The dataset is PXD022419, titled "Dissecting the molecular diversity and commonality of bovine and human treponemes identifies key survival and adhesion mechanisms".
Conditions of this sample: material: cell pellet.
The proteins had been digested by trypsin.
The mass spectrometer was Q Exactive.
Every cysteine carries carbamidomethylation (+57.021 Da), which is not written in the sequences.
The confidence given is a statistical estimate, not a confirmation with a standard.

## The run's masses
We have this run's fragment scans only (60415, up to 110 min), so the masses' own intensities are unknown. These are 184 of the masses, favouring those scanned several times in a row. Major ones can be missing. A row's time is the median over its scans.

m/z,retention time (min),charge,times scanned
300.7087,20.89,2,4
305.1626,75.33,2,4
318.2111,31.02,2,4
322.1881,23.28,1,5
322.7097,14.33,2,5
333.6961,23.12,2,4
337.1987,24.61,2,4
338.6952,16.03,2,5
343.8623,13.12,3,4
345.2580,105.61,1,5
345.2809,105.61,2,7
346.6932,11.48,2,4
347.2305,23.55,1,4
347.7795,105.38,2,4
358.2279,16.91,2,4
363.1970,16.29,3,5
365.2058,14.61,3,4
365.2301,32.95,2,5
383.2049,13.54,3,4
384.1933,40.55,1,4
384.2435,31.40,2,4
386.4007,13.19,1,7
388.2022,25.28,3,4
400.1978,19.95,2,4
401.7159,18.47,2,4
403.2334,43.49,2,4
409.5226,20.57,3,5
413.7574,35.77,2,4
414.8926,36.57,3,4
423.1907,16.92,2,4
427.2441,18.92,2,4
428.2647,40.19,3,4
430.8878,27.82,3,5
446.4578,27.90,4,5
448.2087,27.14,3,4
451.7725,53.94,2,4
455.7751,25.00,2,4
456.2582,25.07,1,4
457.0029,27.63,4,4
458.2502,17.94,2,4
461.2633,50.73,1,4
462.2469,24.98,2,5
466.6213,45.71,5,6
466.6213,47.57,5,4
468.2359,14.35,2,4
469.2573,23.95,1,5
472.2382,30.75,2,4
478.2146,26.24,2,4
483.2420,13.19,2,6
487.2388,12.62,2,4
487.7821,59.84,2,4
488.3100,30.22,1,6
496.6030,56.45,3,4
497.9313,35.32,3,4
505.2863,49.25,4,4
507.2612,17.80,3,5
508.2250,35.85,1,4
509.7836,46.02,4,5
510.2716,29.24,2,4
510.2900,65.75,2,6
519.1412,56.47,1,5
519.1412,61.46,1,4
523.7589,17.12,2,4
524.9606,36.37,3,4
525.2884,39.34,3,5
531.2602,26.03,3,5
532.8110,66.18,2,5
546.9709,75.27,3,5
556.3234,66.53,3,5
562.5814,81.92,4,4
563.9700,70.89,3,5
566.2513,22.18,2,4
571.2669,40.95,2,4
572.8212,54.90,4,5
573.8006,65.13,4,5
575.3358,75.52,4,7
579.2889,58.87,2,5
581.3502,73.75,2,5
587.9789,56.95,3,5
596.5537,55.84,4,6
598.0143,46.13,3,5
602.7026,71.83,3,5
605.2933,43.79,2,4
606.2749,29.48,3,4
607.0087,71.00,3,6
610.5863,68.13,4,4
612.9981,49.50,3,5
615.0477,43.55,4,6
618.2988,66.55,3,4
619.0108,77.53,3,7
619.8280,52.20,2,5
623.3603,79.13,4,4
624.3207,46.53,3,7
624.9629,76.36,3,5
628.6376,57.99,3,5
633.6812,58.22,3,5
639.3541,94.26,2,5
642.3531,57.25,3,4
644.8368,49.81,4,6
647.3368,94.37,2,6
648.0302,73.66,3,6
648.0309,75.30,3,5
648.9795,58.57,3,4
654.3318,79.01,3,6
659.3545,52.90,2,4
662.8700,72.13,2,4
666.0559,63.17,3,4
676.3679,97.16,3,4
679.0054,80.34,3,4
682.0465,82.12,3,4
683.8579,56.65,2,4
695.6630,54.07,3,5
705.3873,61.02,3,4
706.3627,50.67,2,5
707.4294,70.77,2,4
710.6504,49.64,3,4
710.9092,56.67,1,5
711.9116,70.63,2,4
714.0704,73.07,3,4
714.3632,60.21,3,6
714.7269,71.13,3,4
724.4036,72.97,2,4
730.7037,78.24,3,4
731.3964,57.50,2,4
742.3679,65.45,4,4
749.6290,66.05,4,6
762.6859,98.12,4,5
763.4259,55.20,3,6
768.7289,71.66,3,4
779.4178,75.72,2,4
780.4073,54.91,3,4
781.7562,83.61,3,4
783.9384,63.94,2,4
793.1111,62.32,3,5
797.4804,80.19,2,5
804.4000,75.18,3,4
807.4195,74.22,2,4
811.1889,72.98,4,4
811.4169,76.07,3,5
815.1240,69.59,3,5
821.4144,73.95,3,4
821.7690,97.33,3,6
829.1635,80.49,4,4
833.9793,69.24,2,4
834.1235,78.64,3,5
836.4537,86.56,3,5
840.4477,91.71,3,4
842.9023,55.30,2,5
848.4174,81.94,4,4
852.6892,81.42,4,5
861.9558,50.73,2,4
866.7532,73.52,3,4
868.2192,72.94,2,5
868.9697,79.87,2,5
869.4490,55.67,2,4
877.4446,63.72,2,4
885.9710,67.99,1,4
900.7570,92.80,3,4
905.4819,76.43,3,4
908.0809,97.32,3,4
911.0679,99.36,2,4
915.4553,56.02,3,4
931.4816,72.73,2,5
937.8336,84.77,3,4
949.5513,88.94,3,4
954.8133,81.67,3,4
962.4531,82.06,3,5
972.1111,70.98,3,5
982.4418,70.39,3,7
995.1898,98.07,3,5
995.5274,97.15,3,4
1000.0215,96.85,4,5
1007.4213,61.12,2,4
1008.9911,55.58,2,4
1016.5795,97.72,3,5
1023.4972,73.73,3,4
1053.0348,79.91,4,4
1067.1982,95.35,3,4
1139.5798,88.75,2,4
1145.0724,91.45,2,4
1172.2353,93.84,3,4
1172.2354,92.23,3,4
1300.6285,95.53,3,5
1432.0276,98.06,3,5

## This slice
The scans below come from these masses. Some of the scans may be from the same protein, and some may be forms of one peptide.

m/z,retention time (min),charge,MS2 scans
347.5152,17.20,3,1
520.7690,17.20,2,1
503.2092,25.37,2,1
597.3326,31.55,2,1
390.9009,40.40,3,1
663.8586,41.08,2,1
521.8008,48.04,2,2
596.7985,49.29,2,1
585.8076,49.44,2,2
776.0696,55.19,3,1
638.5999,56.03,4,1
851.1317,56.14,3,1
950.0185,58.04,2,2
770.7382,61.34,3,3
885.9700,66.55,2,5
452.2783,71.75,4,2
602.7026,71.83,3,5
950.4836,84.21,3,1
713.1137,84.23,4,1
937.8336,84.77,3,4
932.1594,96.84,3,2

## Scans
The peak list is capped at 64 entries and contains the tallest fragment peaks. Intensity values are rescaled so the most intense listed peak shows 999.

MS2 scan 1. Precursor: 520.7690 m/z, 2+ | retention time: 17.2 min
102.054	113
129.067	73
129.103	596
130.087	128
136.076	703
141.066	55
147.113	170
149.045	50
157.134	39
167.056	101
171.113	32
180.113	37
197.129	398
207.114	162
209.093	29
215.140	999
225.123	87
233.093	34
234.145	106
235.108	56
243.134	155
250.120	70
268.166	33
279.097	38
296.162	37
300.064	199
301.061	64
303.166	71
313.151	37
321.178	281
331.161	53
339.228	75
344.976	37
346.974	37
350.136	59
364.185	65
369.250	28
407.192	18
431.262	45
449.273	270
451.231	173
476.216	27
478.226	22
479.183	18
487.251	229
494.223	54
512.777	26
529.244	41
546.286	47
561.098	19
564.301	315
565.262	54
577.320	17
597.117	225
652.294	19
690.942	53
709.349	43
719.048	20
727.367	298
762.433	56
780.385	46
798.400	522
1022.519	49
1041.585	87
Peak assignments: 147.113 y1 +K, 234.145 y2 +S, 321.178 y3 +S, 449.273 y4 +K, 564.301 y5 +D, 727.367 y6 +Y, 364.185 y6++, 798.400 y7 +A, 243.134 b2 +EL, 129.103 y1-H2O, 130.087 y1-NH3, 303.166 y3-H2O, 431.262 y4-H2O, 546.286 y5-H2O, 709.349 y6-H2O, 780.385 y7-H2O, 225.123 b2-H2O, 296.162 b3-H2O, 102.054 a1, 215.140 a2, 207.114 int. AY-CO, 235.108 int. AY, 279.097 int. YD, 313.151 int. DKS-H2O, 331.161 int. DKS, 350.136 int. AYD, 407.192 int. YDK, 494.223 int. YDKS, 136.076 imm(Y)
Leading candidate: ELAYDKSSK [99%]

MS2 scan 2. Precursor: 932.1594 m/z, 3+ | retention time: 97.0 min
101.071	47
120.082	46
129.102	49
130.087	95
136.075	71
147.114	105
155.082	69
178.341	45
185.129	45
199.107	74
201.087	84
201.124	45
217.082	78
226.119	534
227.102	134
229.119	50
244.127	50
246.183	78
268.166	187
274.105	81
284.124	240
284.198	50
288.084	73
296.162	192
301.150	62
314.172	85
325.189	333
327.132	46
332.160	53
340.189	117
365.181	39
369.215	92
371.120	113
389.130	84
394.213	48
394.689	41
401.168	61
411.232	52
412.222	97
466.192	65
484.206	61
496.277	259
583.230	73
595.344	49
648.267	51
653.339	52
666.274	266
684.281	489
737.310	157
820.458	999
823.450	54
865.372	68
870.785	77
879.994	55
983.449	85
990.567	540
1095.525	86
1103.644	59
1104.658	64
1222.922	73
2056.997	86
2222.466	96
Peak assignments: 147.114 y1 +K, 246.183 y2 +V, 496.277 y4 +SY, 595.344 y5 +V, 820.458 y7 +PQ, 990.567 y9 +GL, 1103.644 y10 +L, 296.162 b3 +(pyro)-QAI, 583.230 b6 +DGD, 684.281 b7 +T, 129.102 y1-H2O, 130.087 y1-NH3, 666.274 b7-H2O, 737.310 b8-H2O, 865.372 b9-H2O, 155.082 a2, 268.166 a3, 185.129 int. AI, 199.107 int. PE-CO, 201.087 int. AE, 201.124 int. ID-CO, 217.082 int. DT, 226.119 int. PQ, 227.102 int. PE, 229.119 int. ID, 274.105 int. GDT, 284.124 int. GPE, 284.198 int. LLG, 288.084 int. DGD, 301.150 int. TAQ, 314.172 int. EIA, 325.189 int. PQV, 340.189 int. PEI, 389.130 int. DGDT, 401.168 int. IDGD, 412.222 int. PQVS, 101.071 imm(Q), 136.075 imm(Y)
Leading candidate: (pyro)-QAIDGDTAQVGPEIAELLGLPQVSYVK [90%]

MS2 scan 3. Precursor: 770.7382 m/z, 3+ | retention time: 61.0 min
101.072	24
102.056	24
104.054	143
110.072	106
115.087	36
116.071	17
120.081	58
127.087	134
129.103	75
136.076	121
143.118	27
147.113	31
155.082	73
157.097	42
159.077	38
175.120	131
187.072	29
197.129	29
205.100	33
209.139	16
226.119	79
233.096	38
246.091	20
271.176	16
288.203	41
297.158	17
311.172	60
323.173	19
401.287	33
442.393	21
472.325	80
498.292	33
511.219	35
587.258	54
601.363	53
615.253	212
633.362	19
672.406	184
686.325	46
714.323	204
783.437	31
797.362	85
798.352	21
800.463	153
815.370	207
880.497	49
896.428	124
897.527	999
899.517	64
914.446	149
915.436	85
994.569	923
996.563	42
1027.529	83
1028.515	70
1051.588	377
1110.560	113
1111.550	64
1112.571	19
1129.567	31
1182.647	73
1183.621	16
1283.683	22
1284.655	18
Peak assignments: 175.120 y1 +R, 288.203 y2 +L, 401.287 y3 +I, 472.325 y4 +A, 601.363 y5 +E, 672.406 y6 +A, 800.463 y7 +Q, 897.527 y8 +P, 994.569 y9 +P, 1051.588 y10 +G, 1182.647 y11 +M, 1283.683 y12 +T, 187.072 b2 +DA, 615.253 b6, 714.323 b7 +V, 815.370 b8 +T, 914.446 b9 +V, 1027.529 b10 +I, 271.176 y2-NH3, 783.437 y7-NH3, 880.497 y8-NH3, 797.362 b8-H2O, 896.428 b9-H2O, 1110.560 b11-H2O, 159.077 a2, 587.258 a6, 686.325 a7, 127.087 int. GP-CO, 155.082 int. GP, 205.100 int. TM-CO, 226.119 int. PQ, 233.096 int. TM, 297.158 int. PQA, 323.173 int. PPQ, 101.072 imm(Q), 102.056 imm(E), 104.054 imm(M), 110.072 imm(H), 136.076 imm(Y)
Leading candidate: DAYGAHVTVITMGPPQAEAILR [99%]

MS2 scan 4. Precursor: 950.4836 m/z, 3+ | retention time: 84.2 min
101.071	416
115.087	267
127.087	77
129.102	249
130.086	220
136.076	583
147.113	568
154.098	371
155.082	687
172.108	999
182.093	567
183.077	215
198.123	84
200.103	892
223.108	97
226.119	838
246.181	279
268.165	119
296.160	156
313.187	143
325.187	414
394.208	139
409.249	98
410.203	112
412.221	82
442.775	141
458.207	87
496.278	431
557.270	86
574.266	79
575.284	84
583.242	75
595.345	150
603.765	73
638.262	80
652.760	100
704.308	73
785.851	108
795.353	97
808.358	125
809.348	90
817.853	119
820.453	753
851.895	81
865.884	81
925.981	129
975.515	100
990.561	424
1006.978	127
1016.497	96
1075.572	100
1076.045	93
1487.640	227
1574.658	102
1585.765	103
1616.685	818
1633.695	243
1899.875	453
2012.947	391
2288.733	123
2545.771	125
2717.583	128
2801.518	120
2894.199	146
Peak assignments: 147.113 y1 +K, 246.181 y2 +V, 409.249 y3 +Y, 496.278 y4 +S, 595.345 y5 +V, 820.453 y7 +PQ, 990.561 y9 +GL, 925.981 y17++, 975.515 y18++ +V, 200.103 b2 +QA, 313.187 b3 +I, 1633.695 b16, 129.102 y1-H2O, 130.086 y1-NH3, 182.093 b2-H2O, 183.077 b2-NH3, 296.160 b3-NH3, 410.203 b4-H2O, 583.242 b6-NH3, 1487.640 b15-NH3, 1616.685 b16-NH3, 1899.875 b19-NH3, 2012.947 b20-NH3, 101.071 a1, 172.108 a2, 127.087 int. GP-CO, 155.082 int. GP, 198.123 int. PQ-CO, 226.119 int. PQ, 268.165 int. GLP, 325.187 int. PQV, 412.221 int. PQVS, 575.284 int. PQVSY, 136.076 imm(Y)
Leading candidate: QAIDGDTAQVGPEIAELLGLPQVSYVK and a calcium ion in place of two protons (+37.947 Da), position not fixed by the fragments [40%] or something else [60%]

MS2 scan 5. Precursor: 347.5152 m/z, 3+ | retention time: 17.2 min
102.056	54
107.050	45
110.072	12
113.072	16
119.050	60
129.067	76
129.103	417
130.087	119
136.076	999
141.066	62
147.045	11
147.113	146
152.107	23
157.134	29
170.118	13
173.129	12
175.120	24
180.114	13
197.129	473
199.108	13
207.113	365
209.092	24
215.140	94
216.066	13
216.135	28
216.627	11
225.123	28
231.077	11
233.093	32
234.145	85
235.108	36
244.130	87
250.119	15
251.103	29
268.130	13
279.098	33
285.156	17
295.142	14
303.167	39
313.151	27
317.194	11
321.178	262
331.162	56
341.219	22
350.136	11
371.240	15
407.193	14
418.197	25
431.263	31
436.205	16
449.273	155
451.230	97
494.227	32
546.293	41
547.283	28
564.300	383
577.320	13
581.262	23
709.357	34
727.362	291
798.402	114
The same neutral mass as scan 1, at another charge and at about the same time. Shared peaks include that scan's y1, y2, y3, y4, y5, y6 and y7.
Peak assignments: 147.113 y1 +K, 234.145 y2 +S, 321.178 y3 +S, 449.273 y4 +K, 564.300 y5 +D, 727.362 y6 +Y, 798.402 y7 +A, 129.103 y1-H2O, 130.087 y1-NH3, 216.135 y2-H2O, 303.167 y3-H2O, 431.263 y4-H2O, 216.627 y4-NH3++, 546.293 y5-H2O, 709.357 y6-H2O, 225.123 b2-H2O, 102.056 a1, 215.140 a2, 207.113 int. AY-CO, 235.108 int. AY, 244.130 int. DK, 251.103 int. YD-CO, 279.098 int. YD, 313.151 int. DKS-H2O, 331.162 int. DKS, 350.136 int. AYD, 407.193 int. YDK, 418.197 int. DKSS, 494.227 int. YDKS, 136.076 imm(Y)
Leading candidate: ELAYDKSSK [99%]

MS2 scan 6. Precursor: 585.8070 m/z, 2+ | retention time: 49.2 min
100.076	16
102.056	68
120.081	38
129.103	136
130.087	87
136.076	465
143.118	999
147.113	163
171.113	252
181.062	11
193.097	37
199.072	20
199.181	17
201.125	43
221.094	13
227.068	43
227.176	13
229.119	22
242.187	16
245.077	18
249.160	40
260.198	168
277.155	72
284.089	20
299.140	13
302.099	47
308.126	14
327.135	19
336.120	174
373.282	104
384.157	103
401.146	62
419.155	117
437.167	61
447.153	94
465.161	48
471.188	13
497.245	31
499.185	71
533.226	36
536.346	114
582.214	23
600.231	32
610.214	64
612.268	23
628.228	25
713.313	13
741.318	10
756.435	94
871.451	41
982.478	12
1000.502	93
Peak assignments: 147.113 y1 +K, 260.198 y2 +L, 373.282 y3 +L, 536.346 y4 +Y, 756.435 y6 +GY, 871.451 y7 +D, 1000.502 y8 +E, 171.113 b2 +AV, 129.103 y1-H2O, 130.087 y1-NH3, 242.187 y2-H2O, 143.118 a2, 193.097 int. GY-CO, 199.181 int. LL-CO, 201.125 int. VE-CO, 221.094 int. GY, 227.068 int. ED-H2O, 227.176 int. LL, 229.119 int. VE, 245.077 int. ED, 249.160 int. YL-CO, 277.155 int. YL, 284.089 int. EDG-H2O, 299.140 int. YY-CO, 302.099 int. EDG, 327.135 int. YY, 336.120 int. DGY, 384.157 int. GYY, 465.161 int. EDGY, 497.245 int. GYYL, 499.185 int. DGYY, 102.056 imm(E), 136.076 imm(Y)
Leading candidate: AVEDGYYLLK [99%]

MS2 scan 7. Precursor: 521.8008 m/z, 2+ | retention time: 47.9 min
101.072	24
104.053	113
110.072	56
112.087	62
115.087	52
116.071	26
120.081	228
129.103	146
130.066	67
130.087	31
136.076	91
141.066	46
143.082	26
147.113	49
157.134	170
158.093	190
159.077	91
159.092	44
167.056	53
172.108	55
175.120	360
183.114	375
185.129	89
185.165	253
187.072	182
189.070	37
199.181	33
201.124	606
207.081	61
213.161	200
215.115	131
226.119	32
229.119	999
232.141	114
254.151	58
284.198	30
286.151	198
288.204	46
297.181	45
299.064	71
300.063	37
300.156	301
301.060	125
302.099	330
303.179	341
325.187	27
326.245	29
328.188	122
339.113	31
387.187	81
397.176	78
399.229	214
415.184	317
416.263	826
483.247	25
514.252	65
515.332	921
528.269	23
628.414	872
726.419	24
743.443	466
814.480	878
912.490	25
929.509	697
Peak assignments: 175.120 y1 +R, 232.141 y2 +G, 303.179 y3 +A, 416.263 y4 +I, 515.332 y5 +V, 628.414 y6 +L, 743.443 y7 +D, 814.480 y8 +A, 929.509 y9 +D, 229.119 b2 +LD, 300.156 b3 +A, 415.184 b4 +D, 528.269 b5 +L, 158.093 y1-NH3, 215.115 y2-NH3, 286.151 y3-NH3, 726.419 y7-NH3, 912.490 y9-NH3, 397.176 b4-H2O, 201.124 a2, 387.187 a4, 157.134 int. IA-CO, 159.077 int. DA-CO, 185.129 int. IA, 185.165 int. LV-CO, 187.072 int. DA, 213.161 int. LV, 284.198 int. VIA, 302.099 int. DAD, 326.245 int. LVI, 328.188 int. DLV, 112.087 imm(R-NH3)
Leading candidate: LDADLVIAGR [99%]

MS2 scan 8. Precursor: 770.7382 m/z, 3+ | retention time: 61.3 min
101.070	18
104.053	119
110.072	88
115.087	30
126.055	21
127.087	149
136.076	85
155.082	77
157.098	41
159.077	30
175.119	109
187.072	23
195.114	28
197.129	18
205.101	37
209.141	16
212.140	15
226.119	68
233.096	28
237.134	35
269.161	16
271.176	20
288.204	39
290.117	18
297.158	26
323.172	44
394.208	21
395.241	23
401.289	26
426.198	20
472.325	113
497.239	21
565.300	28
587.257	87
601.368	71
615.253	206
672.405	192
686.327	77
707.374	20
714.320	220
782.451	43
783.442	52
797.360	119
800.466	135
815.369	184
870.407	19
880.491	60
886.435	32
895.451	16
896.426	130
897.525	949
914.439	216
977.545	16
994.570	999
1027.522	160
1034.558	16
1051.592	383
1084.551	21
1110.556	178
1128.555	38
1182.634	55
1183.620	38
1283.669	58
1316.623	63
The same precursor as scan 3 and at about the same time. The peaks in common include that scan's y5, y6, y7, y8, y9, y10, y11 and y12.
Peak assignments: 175.119 y1 +R, 288.204 y2 +L, 401.289 y3 +I, 472.325 y4 +A, 601.368 y5 +E, 672.405 y6 +A, 800.466 y7 +Q, 897.525 y8 +P, 994.570 y9 +P, 1051.592 y10 +G, 1182.634 y11 +M, 1283.669 y12 +T, 187.072 b2 +DA, 615.253 b6, 714.320 b7 +V, 815.369 b8 +T, 914.439 b9 +V, 1027.522 b10 +I, 1316.623 b13 +TMG, 271.176 y2-NH3, 782.451 y7-H2O, 783.442 y7-NH3, 880.491 y8-NH3, 977.545 y9-NH3, 1034.558 y10-NH3, 797.360 b8-H2O, 896.426 b9-H2O, 1110.556 b11-H2O, 159.077 a2, 587.257 a6, 686.327 a7, 127.087 int. GP-CO, 155.082 int. GP, 195.114 int. PP, 205.101 int. TM-CO, 209.141 int. HV-CO, 226.119 int. PQ, 233.096 int. TM, 237.134 int. HV, 290.117 int. TMG, 297.158 int. PQA, 323.172 int. PPQ, 394.208 int. PPQA, 426.198 int. PQAE, 497.239 int. PQAEA, 101.070 imm(Q), 104.053 imm(M), 110.072 imm(H), 136.076 imm(Y)
Leading candidate: DAYGAHVTVITMGPPQAEAILR [99%]

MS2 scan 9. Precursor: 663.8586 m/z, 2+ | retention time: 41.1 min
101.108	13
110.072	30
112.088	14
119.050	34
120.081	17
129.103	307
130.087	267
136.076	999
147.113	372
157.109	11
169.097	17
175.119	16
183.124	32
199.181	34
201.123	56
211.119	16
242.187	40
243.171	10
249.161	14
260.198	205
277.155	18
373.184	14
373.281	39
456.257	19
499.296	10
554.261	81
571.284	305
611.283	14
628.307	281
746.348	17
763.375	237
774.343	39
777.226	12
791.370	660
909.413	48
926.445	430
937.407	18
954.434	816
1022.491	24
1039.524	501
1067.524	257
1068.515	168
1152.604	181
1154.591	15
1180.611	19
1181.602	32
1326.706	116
Against scan 6, this peptide measures about 156.10 Da heavier. Recurring here: that scan's y1, y2 and y3.
Peak assignments: 147.113 y1 +K, 260.198 y2 +L, 373.281 y3 +L, 456.257 b4, 571.284 b5 +D, 628.307 b6 +G, 791.370 b7 +Y, 954.434 b8 +Y, 1067.524 b9 +L, 1180.611 b10 +L, 129.103 y1-H2O, 130.087 y1-NH3, 242.187 y2-H2O, 243.171 y2-NH3, 1152.604 y10-H2O, 211.119 b2-NH3, 554.261 b5-NH3, 611.283 b6-NH3, 774.343 b7-NH3, 937.407 b8-NH3, 763.375 a7, 926.445 a8, 1039.524 a9, 1326.706 parent, 249.161 int. YL-CO, 277.155 int. YL, 101.108 imm(K), 112.088 imm(R-NH3), 136.076 imm(Y)
Leading candidate: RAVEDGYYLLK [99%]

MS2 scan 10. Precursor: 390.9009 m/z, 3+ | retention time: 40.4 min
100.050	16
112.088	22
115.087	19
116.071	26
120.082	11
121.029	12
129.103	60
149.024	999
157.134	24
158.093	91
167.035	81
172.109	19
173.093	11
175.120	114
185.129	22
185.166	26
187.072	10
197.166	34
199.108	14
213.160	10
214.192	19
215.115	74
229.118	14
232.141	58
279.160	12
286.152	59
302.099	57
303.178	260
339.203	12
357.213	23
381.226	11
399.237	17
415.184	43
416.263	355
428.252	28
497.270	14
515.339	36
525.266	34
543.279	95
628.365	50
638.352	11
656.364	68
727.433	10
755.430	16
Compared with scan 7, this peptide measures about 128.09 Da heavier. Recurring here: scan 7's y1, y2, y3 and y4. Shifted by that mass: scan 7's b2 to 357.213 (b3 here), b3 to 428.252 (b4 here), b4 to 543.279 (b5 here), b5 to 656.364 (b6 here).
Peak assignments: 175.120 y1 +R, 232.141 y2 +G, 303.178 y3 +A, 416.263 y4 +I, 357.213 b3 +KLD, 428.252 b4 +A, 543.279 b5 +D, 656.364 b6 +L, 755.430 b7 +V, 158.093 y1-NH3, 215.115 y2-NH3, 286.152 y3-NH3, 399.237 y4-NH3, 339.203 b3-H2O, 525.266 b5-H2O, 638.352 b6-H2O, 214.192 a2, 628.365 a6, 727.433 a7, 157.134 int. IA-CO, 185.129 int. IA, 185.166 int. LV-CO, 187.072 int. DA, 213.160 int. LV, 229.118 int. LD, 302.099 int. DAD, 415.184 int. LDAD, 112.088 imm(R-NH3)
Leading candidate: KLDADLVIAGR [99%]

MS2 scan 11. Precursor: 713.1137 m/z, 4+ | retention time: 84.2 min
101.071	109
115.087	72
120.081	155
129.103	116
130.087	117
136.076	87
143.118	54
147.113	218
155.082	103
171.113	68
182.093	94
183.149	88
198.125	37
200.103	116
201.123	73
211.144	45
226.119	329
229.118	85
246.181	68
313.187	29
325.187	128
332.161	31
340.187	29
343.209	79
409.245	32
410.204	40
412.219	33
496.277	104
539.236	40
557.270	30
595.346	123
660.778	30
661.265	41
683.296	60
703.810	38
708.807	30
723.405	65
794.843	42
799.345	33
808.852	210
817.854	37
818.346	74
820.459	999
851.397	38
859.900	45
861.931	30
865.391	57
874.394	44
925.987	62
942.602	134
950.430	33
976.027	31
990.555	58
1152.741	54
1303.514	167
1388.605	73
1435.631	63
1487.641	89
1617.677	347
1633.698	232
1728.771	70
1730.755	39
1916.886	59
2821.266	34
Compared with scan 2, this peptide measures about 54.97 Da heavier. Shared peaks include scan 2's y1, y2, y4, y5, y7 and y9.
Peak assignments: 147.113 y1 +K, 246.181 y2 +V, 409.245 y3 +Y, 496.277 y4 +S, 595.346 y5 +V, 723.405 y6 +Q, 820.459 y7 +P, 990.555 y9 +GL, 925.987 y17++, 200.103 b2 +QA, 313.187 b3 +I, 1633.698 b16, 1916.886 b19 +LLG, 129.103 y1-H2O, 130.087 y1-NH3, 182.093 b2-H2O, 410.204 b4-H2O, 683.296 b7-H2O, 1303.514 b13-NH3, 1487.641 b15-NH3, 1728.771 b17-H2O, 101.071 a1, 143.118 int. LG-CO, 155.082 int. GP, 171.113 int. LG, 183.149 int. LP-CO, 198.125 int. PQ-CO, 201.123 int. ID-CO, 211.144 int. LP, 226.119 int. PQ, 229.118 int. ID, 325.187 int. PQV, 412.219 int. PQVS, 136.076 imm(Y)
Leading candidate: QAIDGDTAQVGPEIAELLGLPQVSYVK + a calcium ion in place of two protons (+37.947 Da) (site open) [90%]

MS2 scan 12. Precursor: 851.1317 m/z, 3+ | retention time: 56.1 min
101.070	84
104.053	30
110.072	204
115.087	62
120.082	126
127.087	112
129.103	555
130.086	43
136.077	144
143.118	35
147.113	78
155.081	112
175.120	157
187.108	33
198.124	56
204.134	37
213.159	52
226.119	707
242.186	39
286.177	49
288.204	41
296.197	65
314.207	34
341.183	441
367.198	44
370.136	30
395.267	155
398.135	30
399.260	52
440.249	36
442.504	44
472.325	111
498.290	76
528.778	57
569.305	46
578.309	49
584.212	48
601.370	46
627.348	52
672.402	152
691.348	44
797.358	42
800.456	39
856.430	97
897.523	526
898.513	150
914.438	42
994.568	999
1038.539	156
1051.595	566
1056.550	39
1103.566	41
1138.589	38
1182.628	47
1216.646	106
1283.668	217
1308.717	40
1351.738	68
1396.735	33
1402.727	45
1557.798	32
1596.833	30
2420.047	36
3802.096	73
Compared with scan 3, the neutral mass is about 241.18 Da heavier. Shared peaks include that scan's y5, y6, y7, y8, y9, y10, y11 and y12. Moved by the same mass: that scan's b6 to 856.430 (b8 here), b8 to 1056.550 (b10 here).
Peak assignments: 175.120 y1 +R, 288.204 y2 +L, 472.325 y4 +AI, 601.370 y5 +E, 672.402 y6 +A, 800.456 y7 +Q, 897.523 y8 +P, 994.568 y9 +P, 1051.595 y10 +G, 1182.628 y11 +M, 1283.668 y12 +T, 1396.735 y13 +I, 242.186 b2 +LK, 856.430 b8, 1056.550 b10 +VT, 528.778 b10++, 578.309 b11++ +V, 1557.798 b15, 440.249 y8-H2O++, 1038.539 b10-H2O, 1138.589 b11-NH3, 569.305 b11-H2O++, 1351.738 b13-H2O, 127.087 int. GP-CO, 155.081 int. GP, 198.124 int. PQ-CO, 213.159 int. VI, 226.119 int. PQ, 296.197 int. TVI-H2O, 314.207 int. TVI, 101.070 imm(Q), 104.053 imm(M), 110.072 imm(H), 136.077 imm(Y)
Leading candidate: LKDAYGAHVTVITMGPPQAEAILR [98%]

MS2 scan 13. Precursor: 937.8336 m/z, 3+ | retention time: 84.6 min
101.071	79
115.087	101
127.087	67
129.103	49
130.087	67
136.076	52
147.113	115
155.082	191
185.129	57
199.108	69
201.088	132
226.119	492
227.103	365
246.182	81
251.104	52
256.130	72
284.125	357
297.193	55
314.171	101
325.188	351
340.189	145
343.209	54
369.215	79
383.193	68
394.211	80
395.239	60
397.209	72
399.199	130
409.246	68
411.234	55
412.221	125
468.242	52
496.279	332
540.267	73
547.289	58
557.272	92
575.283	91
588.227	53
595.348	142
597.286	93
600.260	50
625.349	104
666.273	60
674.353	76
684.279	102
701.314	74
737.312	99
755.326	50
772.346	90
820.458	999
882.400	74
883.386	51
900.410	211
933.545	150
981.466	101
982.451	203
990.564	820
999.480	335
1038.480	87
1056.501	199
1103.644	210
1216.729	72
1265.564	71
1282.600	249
Against scan 2, this peptide measures about 17.02 Da heavier. The peaks in common include that scan's y1, y2, y4, y5, y7, y9 and y10. Shifted by that mass: that scan's b6 to 600.260, b7 to 701.314.
Peak assignments: 147.113 y1 +K, 246.182 y2 +V, 409.246 y3 +Y, 496.279 y4 +S, 595.348 y5 +V, 820.458 y7 +PQ, 933.545 y8 +L, 990.564 y9 +G, 1103.644 y10 +L, 1216.729 y11 +L, 600.260 b6, 701.314 b7 +T, 772.346 b8 +A, 900.410 b9 +Q, 999.480 b10 +V, 1056.501 b11 +G, 1282.600 b13 +PE, 129.103 y1-H2O, 130.087 y1-NH3, 684.279 b7-NH3, 755.326 b8-NH3, 882.400 b9-H2O, 883.386 b9-NH3, 981.466 b10-H2O, 982.451 b10-NH3, 1038.480 b11-H2O, 1265.564 b13-NH3, 101.071 a1, 127.087 int. GP-CO, 155.082 int. GP, 185.129 int. AI, 199.108 int. PE-CO, 201.088 int. AE, 226.119 int. PQ, 227.103 int. PE, 251.104 int. SY, 284.125 int. GPE, 314.171 int. EIA, 325.188 int. PQV, 340.189 int. PEI, 383.193 int. VGPE, 397.209 int. GPEI, 412.221 int. PQVS, 540.267 int. PEIAE, 575.283 int. PQVSY, 674.353 int. PQVSYV, 136.076 imm(Y)
Leading candidate: QAIDGDTAQVGPEIAELLGLPQVSYVK [99%]

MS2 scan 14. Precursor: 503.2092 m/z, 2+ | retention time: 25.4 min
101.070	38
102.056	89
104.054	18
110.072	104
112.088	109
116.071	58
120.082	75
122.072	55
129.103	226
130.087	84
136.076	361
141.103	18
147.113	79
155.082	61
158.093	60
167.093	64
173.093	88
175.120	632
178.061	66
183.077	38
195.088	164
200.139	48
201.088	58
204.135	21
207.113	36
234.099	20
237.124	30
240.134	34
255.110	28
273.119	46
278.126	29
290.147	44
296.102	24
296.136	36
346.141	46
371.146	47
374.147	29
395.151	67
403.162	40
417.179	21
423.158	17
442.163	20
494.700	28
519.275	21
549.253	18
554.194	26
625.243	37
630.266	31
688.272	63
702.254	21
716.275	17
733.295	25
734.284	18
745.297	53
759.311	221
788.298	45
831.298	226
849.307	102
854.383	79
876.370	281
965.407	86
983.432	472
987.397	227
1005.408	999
Peak assignments: -
Leading candidate: no peptide assigned

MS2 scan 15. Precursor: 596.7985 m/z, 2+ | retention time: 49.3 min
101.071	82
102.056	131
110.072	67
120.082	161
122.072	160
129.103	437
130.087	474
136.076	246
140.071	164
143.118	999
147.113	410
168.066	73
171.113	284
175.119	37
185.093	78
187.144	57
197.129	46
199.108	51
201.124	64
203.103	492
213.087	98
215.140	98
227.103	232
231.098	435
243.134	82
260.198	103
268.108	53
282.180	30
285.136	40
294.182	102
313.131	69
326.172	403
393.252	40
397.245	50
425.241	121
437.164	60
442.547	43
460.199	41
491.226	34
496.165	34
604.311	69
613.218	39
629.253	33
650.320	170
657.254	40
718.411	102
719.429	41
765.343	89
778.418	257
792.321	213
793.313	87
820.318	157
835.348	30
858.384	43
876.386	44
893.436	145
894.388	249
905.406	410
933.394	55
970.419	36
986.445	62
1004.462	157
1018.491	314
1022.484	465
Against scan 6, this peptide measures about 21.98 Da heavier. Shared peaks include that scan's b2, y1 and y2. Shifted by that mass: that scan's y7 to 893.436, y8 to 1022.484.
Peak assignments: 147.113 y1 +K, 260.198 y2 +L, 893.436 y7, 1022.484 y8 +E, 171.113 b2 +AV, 437.164 b4 +ED(na), 657.254 b6 +GY, 820.318 b7 +Y, 933.394 b8 +L, 129.103 y1-H2O, 130.087 y1-NH3, 1004.462 y8-H2O, 143.118 a2, 629.253 a6, 792.321 a7, 905.406 a8, 102.056 imm(E), 136.076 imm(Y)
Leading candidate: AVEDGYYLLK and a sodium ion in place of a proton (+21.982 Da), position not fixed by the fragments [90%]

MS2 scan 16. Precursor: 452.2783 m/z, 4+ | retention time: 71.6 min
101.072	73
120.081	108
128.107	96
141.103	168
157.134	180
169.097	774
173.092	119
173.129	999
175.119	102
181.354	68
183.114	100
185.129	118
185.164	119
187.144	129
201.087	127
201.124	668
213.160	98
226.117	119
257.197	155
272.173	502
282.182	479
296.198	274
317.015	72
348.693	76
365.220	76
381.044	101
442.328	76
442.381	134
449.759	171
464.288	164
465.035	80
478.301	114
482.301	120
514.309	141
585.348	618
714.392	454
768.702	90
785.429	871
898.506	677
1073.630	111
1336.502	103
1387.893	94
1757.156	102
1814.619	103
Peak assignments: 175.119 y1 +R, 272.173 y2 +P, 514.309 y4 +NK, 585.348 y5 +A, 714.392 y6 +E, 785.429 y7 +A, 898.506 y8 +L, 449.759 y8++, 201.124 b2 +VT, 482.301 b5 +LPA, 348.693 y6-H2O++, 183.114 b2-H2O, 296.198 b3-H2O, 464.288 b5-H2O, 173.129 a2, 141.103 int. PA-CO, 157.134 int. AL-CO, 169.097 int. PA, 173.092 int. AE-CO, 185.129 int. AL, 185.164 int. VL-CO, 201.087 int. AE, 213.160 int. VL, 282.182 int. LPA
Leading candidate: VTLPALITVLAEANKPR [99%]

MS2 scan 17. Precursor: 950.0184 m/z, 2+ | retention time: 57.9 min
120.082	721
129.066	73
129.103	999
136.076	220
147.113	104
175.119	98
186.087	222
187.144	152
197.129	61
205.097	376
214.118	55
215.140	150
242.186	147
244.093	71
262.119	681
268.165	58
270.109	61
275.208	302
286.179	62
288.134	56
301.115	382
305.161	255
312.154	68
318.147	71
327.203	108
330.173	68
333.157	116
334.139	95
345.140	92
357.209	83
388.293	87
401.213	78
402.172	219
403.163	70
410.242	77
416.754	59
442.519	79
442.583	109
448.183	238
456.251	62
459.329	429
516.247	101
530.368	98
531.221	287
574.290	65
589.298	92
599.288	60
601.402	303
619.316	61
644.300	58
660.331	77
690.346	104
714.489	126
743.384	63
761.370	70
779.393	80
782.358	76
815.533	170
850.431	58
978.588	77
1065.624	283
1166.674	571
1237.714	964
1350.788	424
Peak assignments: 147.113 y1 +K, 275.208 y2 +K, 388.293 y3 +L, 459.329 y4 +A, 530.368 y5 +A, 601.402 y6 +A, 714.489 y7 +L, 815.533 y8 +T, 978.588 y9 +Y, 1065.624 y10 +S, 1166.674 y11 +T, 1237.714 y12 +A, 1350.788 y13 +L, 205.097 b2 +FG, 262.119 b3 +G, 333.157 b4 +A, 448.183 b5 +D, 129.103 y1-H2O, 531.221 b6-H2O, 644.300 b7-H2O, 305.161 a4, 129.066 int. GA, 186.087 int. GGA, 187.144 int. TL-CO, 197.129 int. TL-H2O, 214.118 int. AAA, 215.140 int. TL, 242.186 int. LK, 244.093 int. GAD, 301.115 int. GGAD, 327.203 int. LAAA, 345.140 int. GADT, 120.082 imm(F), 136.076 imm(Y)
Leading candidate: FGGADTLATSYTLAAALKK [99%]

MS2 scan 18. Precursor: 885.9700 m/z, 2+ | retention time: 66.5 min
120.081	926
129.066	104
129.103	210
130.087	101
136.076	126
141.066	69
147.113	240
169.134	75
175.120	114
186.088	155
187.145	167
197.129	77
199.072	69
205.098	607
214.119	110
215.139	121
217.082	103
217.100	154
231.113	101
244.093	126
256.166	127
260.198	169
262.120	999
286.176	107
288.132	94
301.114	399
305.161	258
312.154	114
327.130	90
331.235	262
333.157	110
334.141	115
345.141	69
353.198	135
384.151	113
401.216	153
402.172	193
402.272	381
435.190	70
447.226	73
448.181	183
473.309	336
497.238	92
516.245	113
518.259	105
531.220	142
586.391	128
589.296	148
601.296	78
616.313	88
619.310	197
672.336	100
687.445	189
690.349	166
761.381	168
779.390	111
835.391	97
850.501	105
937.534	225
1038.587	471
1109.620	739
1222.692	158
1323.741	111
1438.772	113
Against scan 17, this peptide measures about 128.10 Da lighter. Shared peaks include that scan's b2, b3, b4, b5 and y1. Moved by the same mass: scan 17's y3 to 260.198 (y2 here), y4 to 331.235 (y3 here), y5 to 402.272 (y4 here), y6 to 473.309 (y5 here), y7 to 586.391 (y6 here).
Peak assignments: 147.113 y1 +K, 260.198 y2 +L, 331.235 y3 +A, 402.272 y4 +A, 473.309 y5 +A, 586.391 y6 +L, 687.445 y7 +T, 850.501 y8 +Y, 937.534 y9 +S, 1038.587 y10 +T, 1109.620 y11 +A, 1222.692 y12 +L, 1323.741 y13 +T, 1438.772 y14 +D, 205.098 b2 +FG, 262.120 b3 +G, 333.157 b4 +A, 448.181 b5 +D, 129.103 y1-H2O, 130.087 y1-NH3, 531.220 b6-H2O, 305.161 a4, 129.066 int. GA, 186.088 int. GGA, 187.145 int. TL-CO, 197.129 int. TL-H2O, 199.072 int. DT-H2O, 214.119 int. AAA, 215.139 int. TL, 217.082 int. DT, 244.093 int. GAD, 256.166 int. LAA, 286.176 int. TLA, 301.114 int. GGAD, 345.141 int. GADT, 120.081 imm(F), 136.076 imm(Y)
Leading candidate: FGGADTLATSYTLAAALK [99%]

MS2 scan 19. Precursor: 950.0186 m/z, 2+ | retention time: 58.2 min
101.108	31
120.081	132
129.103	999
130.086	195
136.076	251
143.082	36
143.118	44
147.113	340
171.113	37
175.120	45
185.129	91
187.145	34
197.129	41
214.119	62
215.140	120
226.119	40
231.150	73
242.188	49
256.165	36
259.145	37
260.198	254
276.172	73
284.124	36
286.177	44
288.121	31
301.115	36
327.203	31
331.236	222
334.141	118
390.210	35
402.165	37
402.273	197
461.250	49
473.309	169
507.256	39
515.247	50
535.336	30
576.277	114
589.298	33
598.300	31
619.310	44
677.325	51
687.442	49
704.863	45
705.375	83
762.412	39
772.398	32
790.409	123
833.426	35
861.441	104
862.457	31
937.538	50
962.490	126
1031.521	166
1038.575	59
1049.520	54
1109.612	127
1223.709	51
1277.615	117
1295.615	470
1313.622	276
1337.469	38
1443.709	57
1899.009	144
Relative to scan 18, the neutral mass is about 128.10 Da heavier. The peaks in common include that scan's y2, y3, y4, y5, y7, y9, y10 and y11. Shifted by that mass: that scan's b3 to 390.210 (b4 here), b4 to 461.250 (b5 here), b5 to 576.277 (b6 here).
Peak assignments: 147.113 y1 +K, 260.198 y2 +L, 331.236 y3 +A, 402.273 y4 +A, 473.309 y5 +A, 687.442 y7 +TL, 937.538 y9 +SY, 1038.575 y10 +T, 1109.612 y11 +A, 276.172 b2 +KF, 390.210 b4 +GG, 461.250 b5 +A, 576.277 b6 +D, 677.325 b7 +T, 790.409 b8 +L, 861.441 b9 +A, 962.490 b10 +T, 1049.520 b11 +S, 1313.622 b13 +YT, 129.103 y1-H2O, 130.086 y1-NH3, 242.188 y2-H2O, 259.145 b2-NH3, 772.398 b8-H2O, 1031.521 b11-H2O, 1295.615 b13-H2O, 704.863 b14-H2O++, 101.108 a1, 762.412 a8, 1899.009 parent, 143.082 int. AA, 185.129 int. LA, 187.145 int. TL-CO, 197.129 int. TL-H2O, 214.119 int. AAA, 215.140 int. TL, 256.165 int. LAA, 286.177 int. TLA, 288.121 int. ADT, 301.115 int. GGAD, 327.203 int. LAAA, 120.081 imm(F), 136.076 imm(Y)
Leading candidate: KFGGADTLATSYTLAAALK [99%]

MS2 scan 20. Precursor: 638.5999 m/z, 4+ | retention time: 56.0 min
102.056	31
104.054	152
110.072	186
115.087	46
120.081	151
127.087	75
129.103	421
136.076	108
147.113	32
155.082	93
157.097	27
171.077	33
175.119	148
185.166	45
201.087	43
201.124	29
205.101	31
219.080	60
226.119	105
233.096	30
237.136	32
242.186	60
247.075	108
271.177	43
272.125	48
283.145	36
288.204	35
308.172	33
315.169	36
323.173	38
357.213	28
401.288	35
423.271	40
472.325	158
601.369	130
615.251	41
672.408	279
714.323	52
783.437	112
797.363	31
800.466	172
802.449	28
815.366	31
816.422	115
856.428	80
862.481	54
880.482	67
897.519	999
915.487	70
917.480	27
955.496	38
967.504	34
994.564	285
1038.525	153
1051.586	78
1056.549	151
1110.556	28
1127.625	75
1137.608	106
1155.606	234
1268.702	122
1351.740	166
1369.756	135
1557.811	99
Same neutral mass as scan 12, in a different charge state and at about the same time. Recurring here: scan 12's y2, y4, y5, y6, y7, y8, y9 and y10.
Peak assignments: 175.119 y1 +R, 288.204 y2 +L, 401.288 y3 +I, 472.325 y4 +A, 601.369 y5 +E, 672.408 y6 +A, 800.466 y7 +Q, 897.519 y8 +P, 994.564 y9 +P, 1051.586 y10 +G, 242.186 b2 +LK, 357.213 b3 +D, 856.428 b8, 955.496 b9 +V, 1056.549 b10 +T, 1155.606 b11 +V, 1268.702 b12 +I, 1369.756 b13 +T, 1557.811 b15 +MG, 271.177 y2-NH3, 783.437 y7-NH3, 880.482 y8-NH3, 1038.525 b10-H2O, 1137.608 b11-H2O, 1351.740 b13-H2O, 967.504 b19-NH3++, 1127.625 a11, 127.087 int. GP-CO, 155.082 int. GP, 201.087 int. AE, 201.124 int. VT, 205.101 int. TM-CO, 226.119 int. PQ, 233.096 int. TM, 237.136 int. HV, 272.125 int. AEA, 308.172 int. AHV, 315.169 int. KDA, 323.173 int. PPQ, 102.056 imm(E), 104.054 imm(M), 110.072 imm(H), 136.076 imm(Y)
Leading candidate: LKDAYGAHVTVITMGPPQAEAILR [98%]

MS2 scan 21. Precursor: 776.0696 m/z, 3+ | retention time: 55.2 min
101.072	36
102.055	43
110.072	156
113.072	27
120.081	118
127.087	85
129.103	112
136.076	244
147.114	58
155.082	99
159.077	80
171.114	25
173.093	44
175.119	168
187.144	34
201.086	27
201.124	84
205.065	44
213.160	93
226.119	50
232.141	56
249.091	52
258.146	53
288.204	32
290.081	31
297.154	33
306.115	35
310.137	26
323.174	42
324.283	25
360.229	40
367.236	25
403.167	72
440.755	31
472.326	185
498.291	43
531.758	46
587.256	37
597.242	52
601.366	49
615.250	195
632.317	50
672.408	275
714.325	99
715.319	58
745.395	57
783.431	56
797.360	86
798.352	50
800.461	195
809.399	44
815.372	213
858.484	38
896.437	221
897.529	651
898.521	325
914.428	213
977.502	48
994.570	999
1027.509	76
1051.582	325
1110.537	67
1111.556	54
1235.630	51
Relative to scan 3, this peptide measures about 15.99 Da heavier. The peaks in common include scan 3's y2, y4, y5, y6, y7, y8, y9 and y10.
Peak assignments: 175.119 y1 +R, 288.204 y2 +L, 472.326 y4 +AI, 601.366 y5 +E, 672.408 y6 +A, 800.461 y7 +Q, 897.529 y8 +P, 994.570 y9 +P, 1051.582 y10 +G, 615.250 b6, 714.325 b7 +V, 815.372 b8 +T, 914.428 b9 +V, 1027.509 b10 +I, 783.431 y7-NH3, 440.755 y8-NH3++, 597.242 b6-H2O, 797.360 b8-H2O, 896.437 b9-H2O, 1110.537 b11-H2O, 159.077 a2, 587.256 a6, 127.087 int. GP-CO, 155.082 int. GP, 173.093 int. AE-CO, 201.086 int. AE, 201.124 int. VT, 205.065 int. M(ox)G, 213.160 int. VI, 226.119 int. PQ, 249.091 int. TM(ox), 297.154 int. PQA, 306.115 int. TM(ox)G, 323.174 int. PPQ, 403.167 int. TM(ox)GP, 101.072 imm(Q), 102.055 imm(E), 110.072 imm(H), 136.076 imm(Y)
Leading candidate: DAYGAHVTVITM(ox)GPPQAEAILR [99%]

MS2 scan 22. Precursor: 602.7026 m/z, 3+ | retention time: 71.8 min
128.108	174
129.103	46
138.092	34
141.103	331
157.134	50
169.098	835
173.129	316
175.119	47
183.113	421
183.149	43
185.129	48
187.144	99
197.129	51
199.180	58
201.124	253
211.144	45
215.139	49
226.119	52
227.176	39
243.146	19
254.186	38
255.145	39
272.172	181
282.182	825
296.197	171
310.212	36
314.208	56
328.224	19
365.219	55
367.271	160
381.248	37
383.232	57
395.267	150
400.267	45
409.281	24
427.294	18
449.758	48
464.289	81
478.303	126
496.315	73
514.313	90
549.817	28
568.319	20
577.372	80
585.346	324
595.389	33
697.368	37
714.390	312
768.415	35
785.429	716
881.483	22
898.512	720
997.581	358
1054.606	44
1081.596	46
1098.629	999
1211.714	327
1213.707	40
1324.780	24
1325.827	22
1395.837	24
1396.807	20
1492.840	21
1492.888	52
Same neutral mass as scan 16, in a different charge state and at about the same time. Recurring here: scan 16's y1, y2, y4, y5, y6, y7, y8 and y8++.
Peak assignments: 175.119 y1 +R, 272.172 y2 +P, 400.267 y3 +K, 514.313 y4 +N, 585.346 y5 +A, 714.390 y6 +E, 785.429 y7 +A, 898.512 y8 +L, 449.758 y8++, 997.581 y9 +V, 1098.629 y10 +T, 549.817 y10++, 1211.714 y11 +I, 1395.837 y13 +AL, 1492.888 y14 +P, 201.124 b2 +VT, 314.208 b3 +L, 595.389 b6 +PAL, 255.145 y2-NH3, 568.319 y5-NH3, 697.368 y6-NH3, 881.483 y8-NH3, 1081.596 y10-NH3, 183.113 b2-H2O, 296.197 b3-H2O, 464.289 b5-H2O, 577.372 b6-H2O, 173.129 a2, 141.103 int. PA-CO, 157.134 int. AL-CO, 169.098 int. PA, 183.149 int. LP-CO, 185.129 int. AL, 187.144 int. TL-CO, 197.129 int. TL-H2O, 199.180 int. LI-CO, 211.144 int. LP, 215.139 int. TL, 227.176 int. LI, 243.146 int. NK, 282.182 int. LPA, 310.212 int. LIT-H2O, 328.224 int. LIT, 383.232 int. TLPA, 395.267 int. LPAL, 427.294 int. LITV, 496.315 int. PALIT
Leading candidate: VTLPALITVLAEANKPR [99%]

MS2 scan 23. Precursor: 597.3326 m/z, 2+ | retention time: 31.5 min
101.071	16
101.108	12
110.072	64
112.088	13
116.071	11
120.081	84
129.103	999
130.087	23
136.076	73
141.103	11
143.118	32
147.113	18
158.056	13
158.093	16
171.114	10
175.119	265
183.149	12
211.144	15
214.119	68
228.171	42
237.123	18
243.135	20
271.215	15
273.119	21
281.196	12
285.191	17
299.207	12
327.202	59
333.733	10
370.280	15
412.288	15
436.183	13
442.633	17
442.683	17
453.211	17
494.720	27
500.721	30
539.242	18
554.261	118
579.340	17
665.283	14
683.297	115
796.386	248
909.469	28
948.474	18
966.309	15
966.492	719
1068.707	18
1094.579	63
Peak assignments: 175.119 y1 +R, 453.211 y3 +YD, 554.261 y4 +T, 683.297 y5 +E, 796.386 y6 +I, 909.469 y7 +I, 966.492 y8 +G, 1094.579 y9 +K, 228.171 b2 +VK, 285.191 b3 +G, 158.093 y1-NH3, 273.119 y2-NH3, 436.183 y3-NH3, 665.283 y5-H2O, 948.474 y8-H2O, 211.144 b2-NH3, 143.118 int. GI-CO, 171.114 int. GI, 243.135 int. IE, 299.207 int. KGI, 101.108 imm(K), 112.088 imm(R-NH3), 136.076 imm(Y)
Leading candidate: VKGIIETYDR [99%]

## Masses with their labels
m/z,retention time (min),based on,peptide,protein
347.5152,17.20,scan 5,ELAYDKSSK,etfB
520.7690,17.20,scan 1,ELAYDKSSK,etfB
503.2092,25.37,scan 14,no label,-
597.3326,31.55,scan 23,VKGIIETYDR,etfB
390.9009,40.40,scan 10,KLDADLVIAGR,etfB
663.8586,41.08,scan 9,RAVEDGYYLLK,etfB
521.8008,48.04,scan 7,LDADLVIAGR,etfB
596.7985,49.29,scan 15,"AVEDGYYLLK, carrying a sodium ion in place of a proton (+21.982 Da) at an undetermined site",etfB
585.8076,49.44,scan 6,AVEDGYYLLK,etfB
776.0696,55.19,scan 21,DAYGAHVTVITM(ox)GPPQAEAILR,etfB
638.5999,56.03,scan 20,LKDAYGAHVTVITMGPPQAEAILR,etfB
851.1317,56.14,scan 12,LKDAYGAHVTVITMGPPQAEAILR,etfB
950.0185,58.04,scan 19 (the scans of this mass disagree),KFGGADTLATSYTLAAALK,etfB
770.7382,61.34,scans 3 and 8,DAYGAHVTVITMGPPQAEAILR,etfB
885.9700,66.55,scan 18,FGGADTLATSYTLAAALK,etfB
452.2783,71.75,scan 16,VTLPALITVLAEANKPR,etfB
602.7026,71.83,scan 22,VTLPALITVLAEANKPR,etfB
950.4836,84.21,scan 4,QAIDGDTAQVGPEIAELLGLPQVSYVK with a calcium ion in place of two protons (+37.947 Da) (unlocalised) (only a guess),"etfB, if the peptide is right"
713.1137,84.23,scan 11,"QAIDGDTAQVGPEIAELLGLPQVSYVK and a calcium ion in place of two protons (+37.947 Da), position not fixed by the fragments",etfB
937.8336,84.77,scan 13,QAIDGDTAQVGPEIAELLGLPQVSYVK,etfB
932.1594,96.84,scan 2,(pyro)-QAIDGDTAQVGPEIAELLGLPQVSYVK,etfB

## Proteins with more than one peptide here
- Scans 1, 2, 3, 5, 6, 7, 8, 9, 10, 11, 12, 13, 15, 16, 17, 18, 19, 20, 21, 22 and 23: 13 peptides of Electron transfer flavoprotein subunit beta (etfB, A0A0B7GYW9, Treponema phagedenis). These scans cover residues 48-71, 88-153, 159-186 and 190-199 of its 261 residues. Scan 4 may belong here too.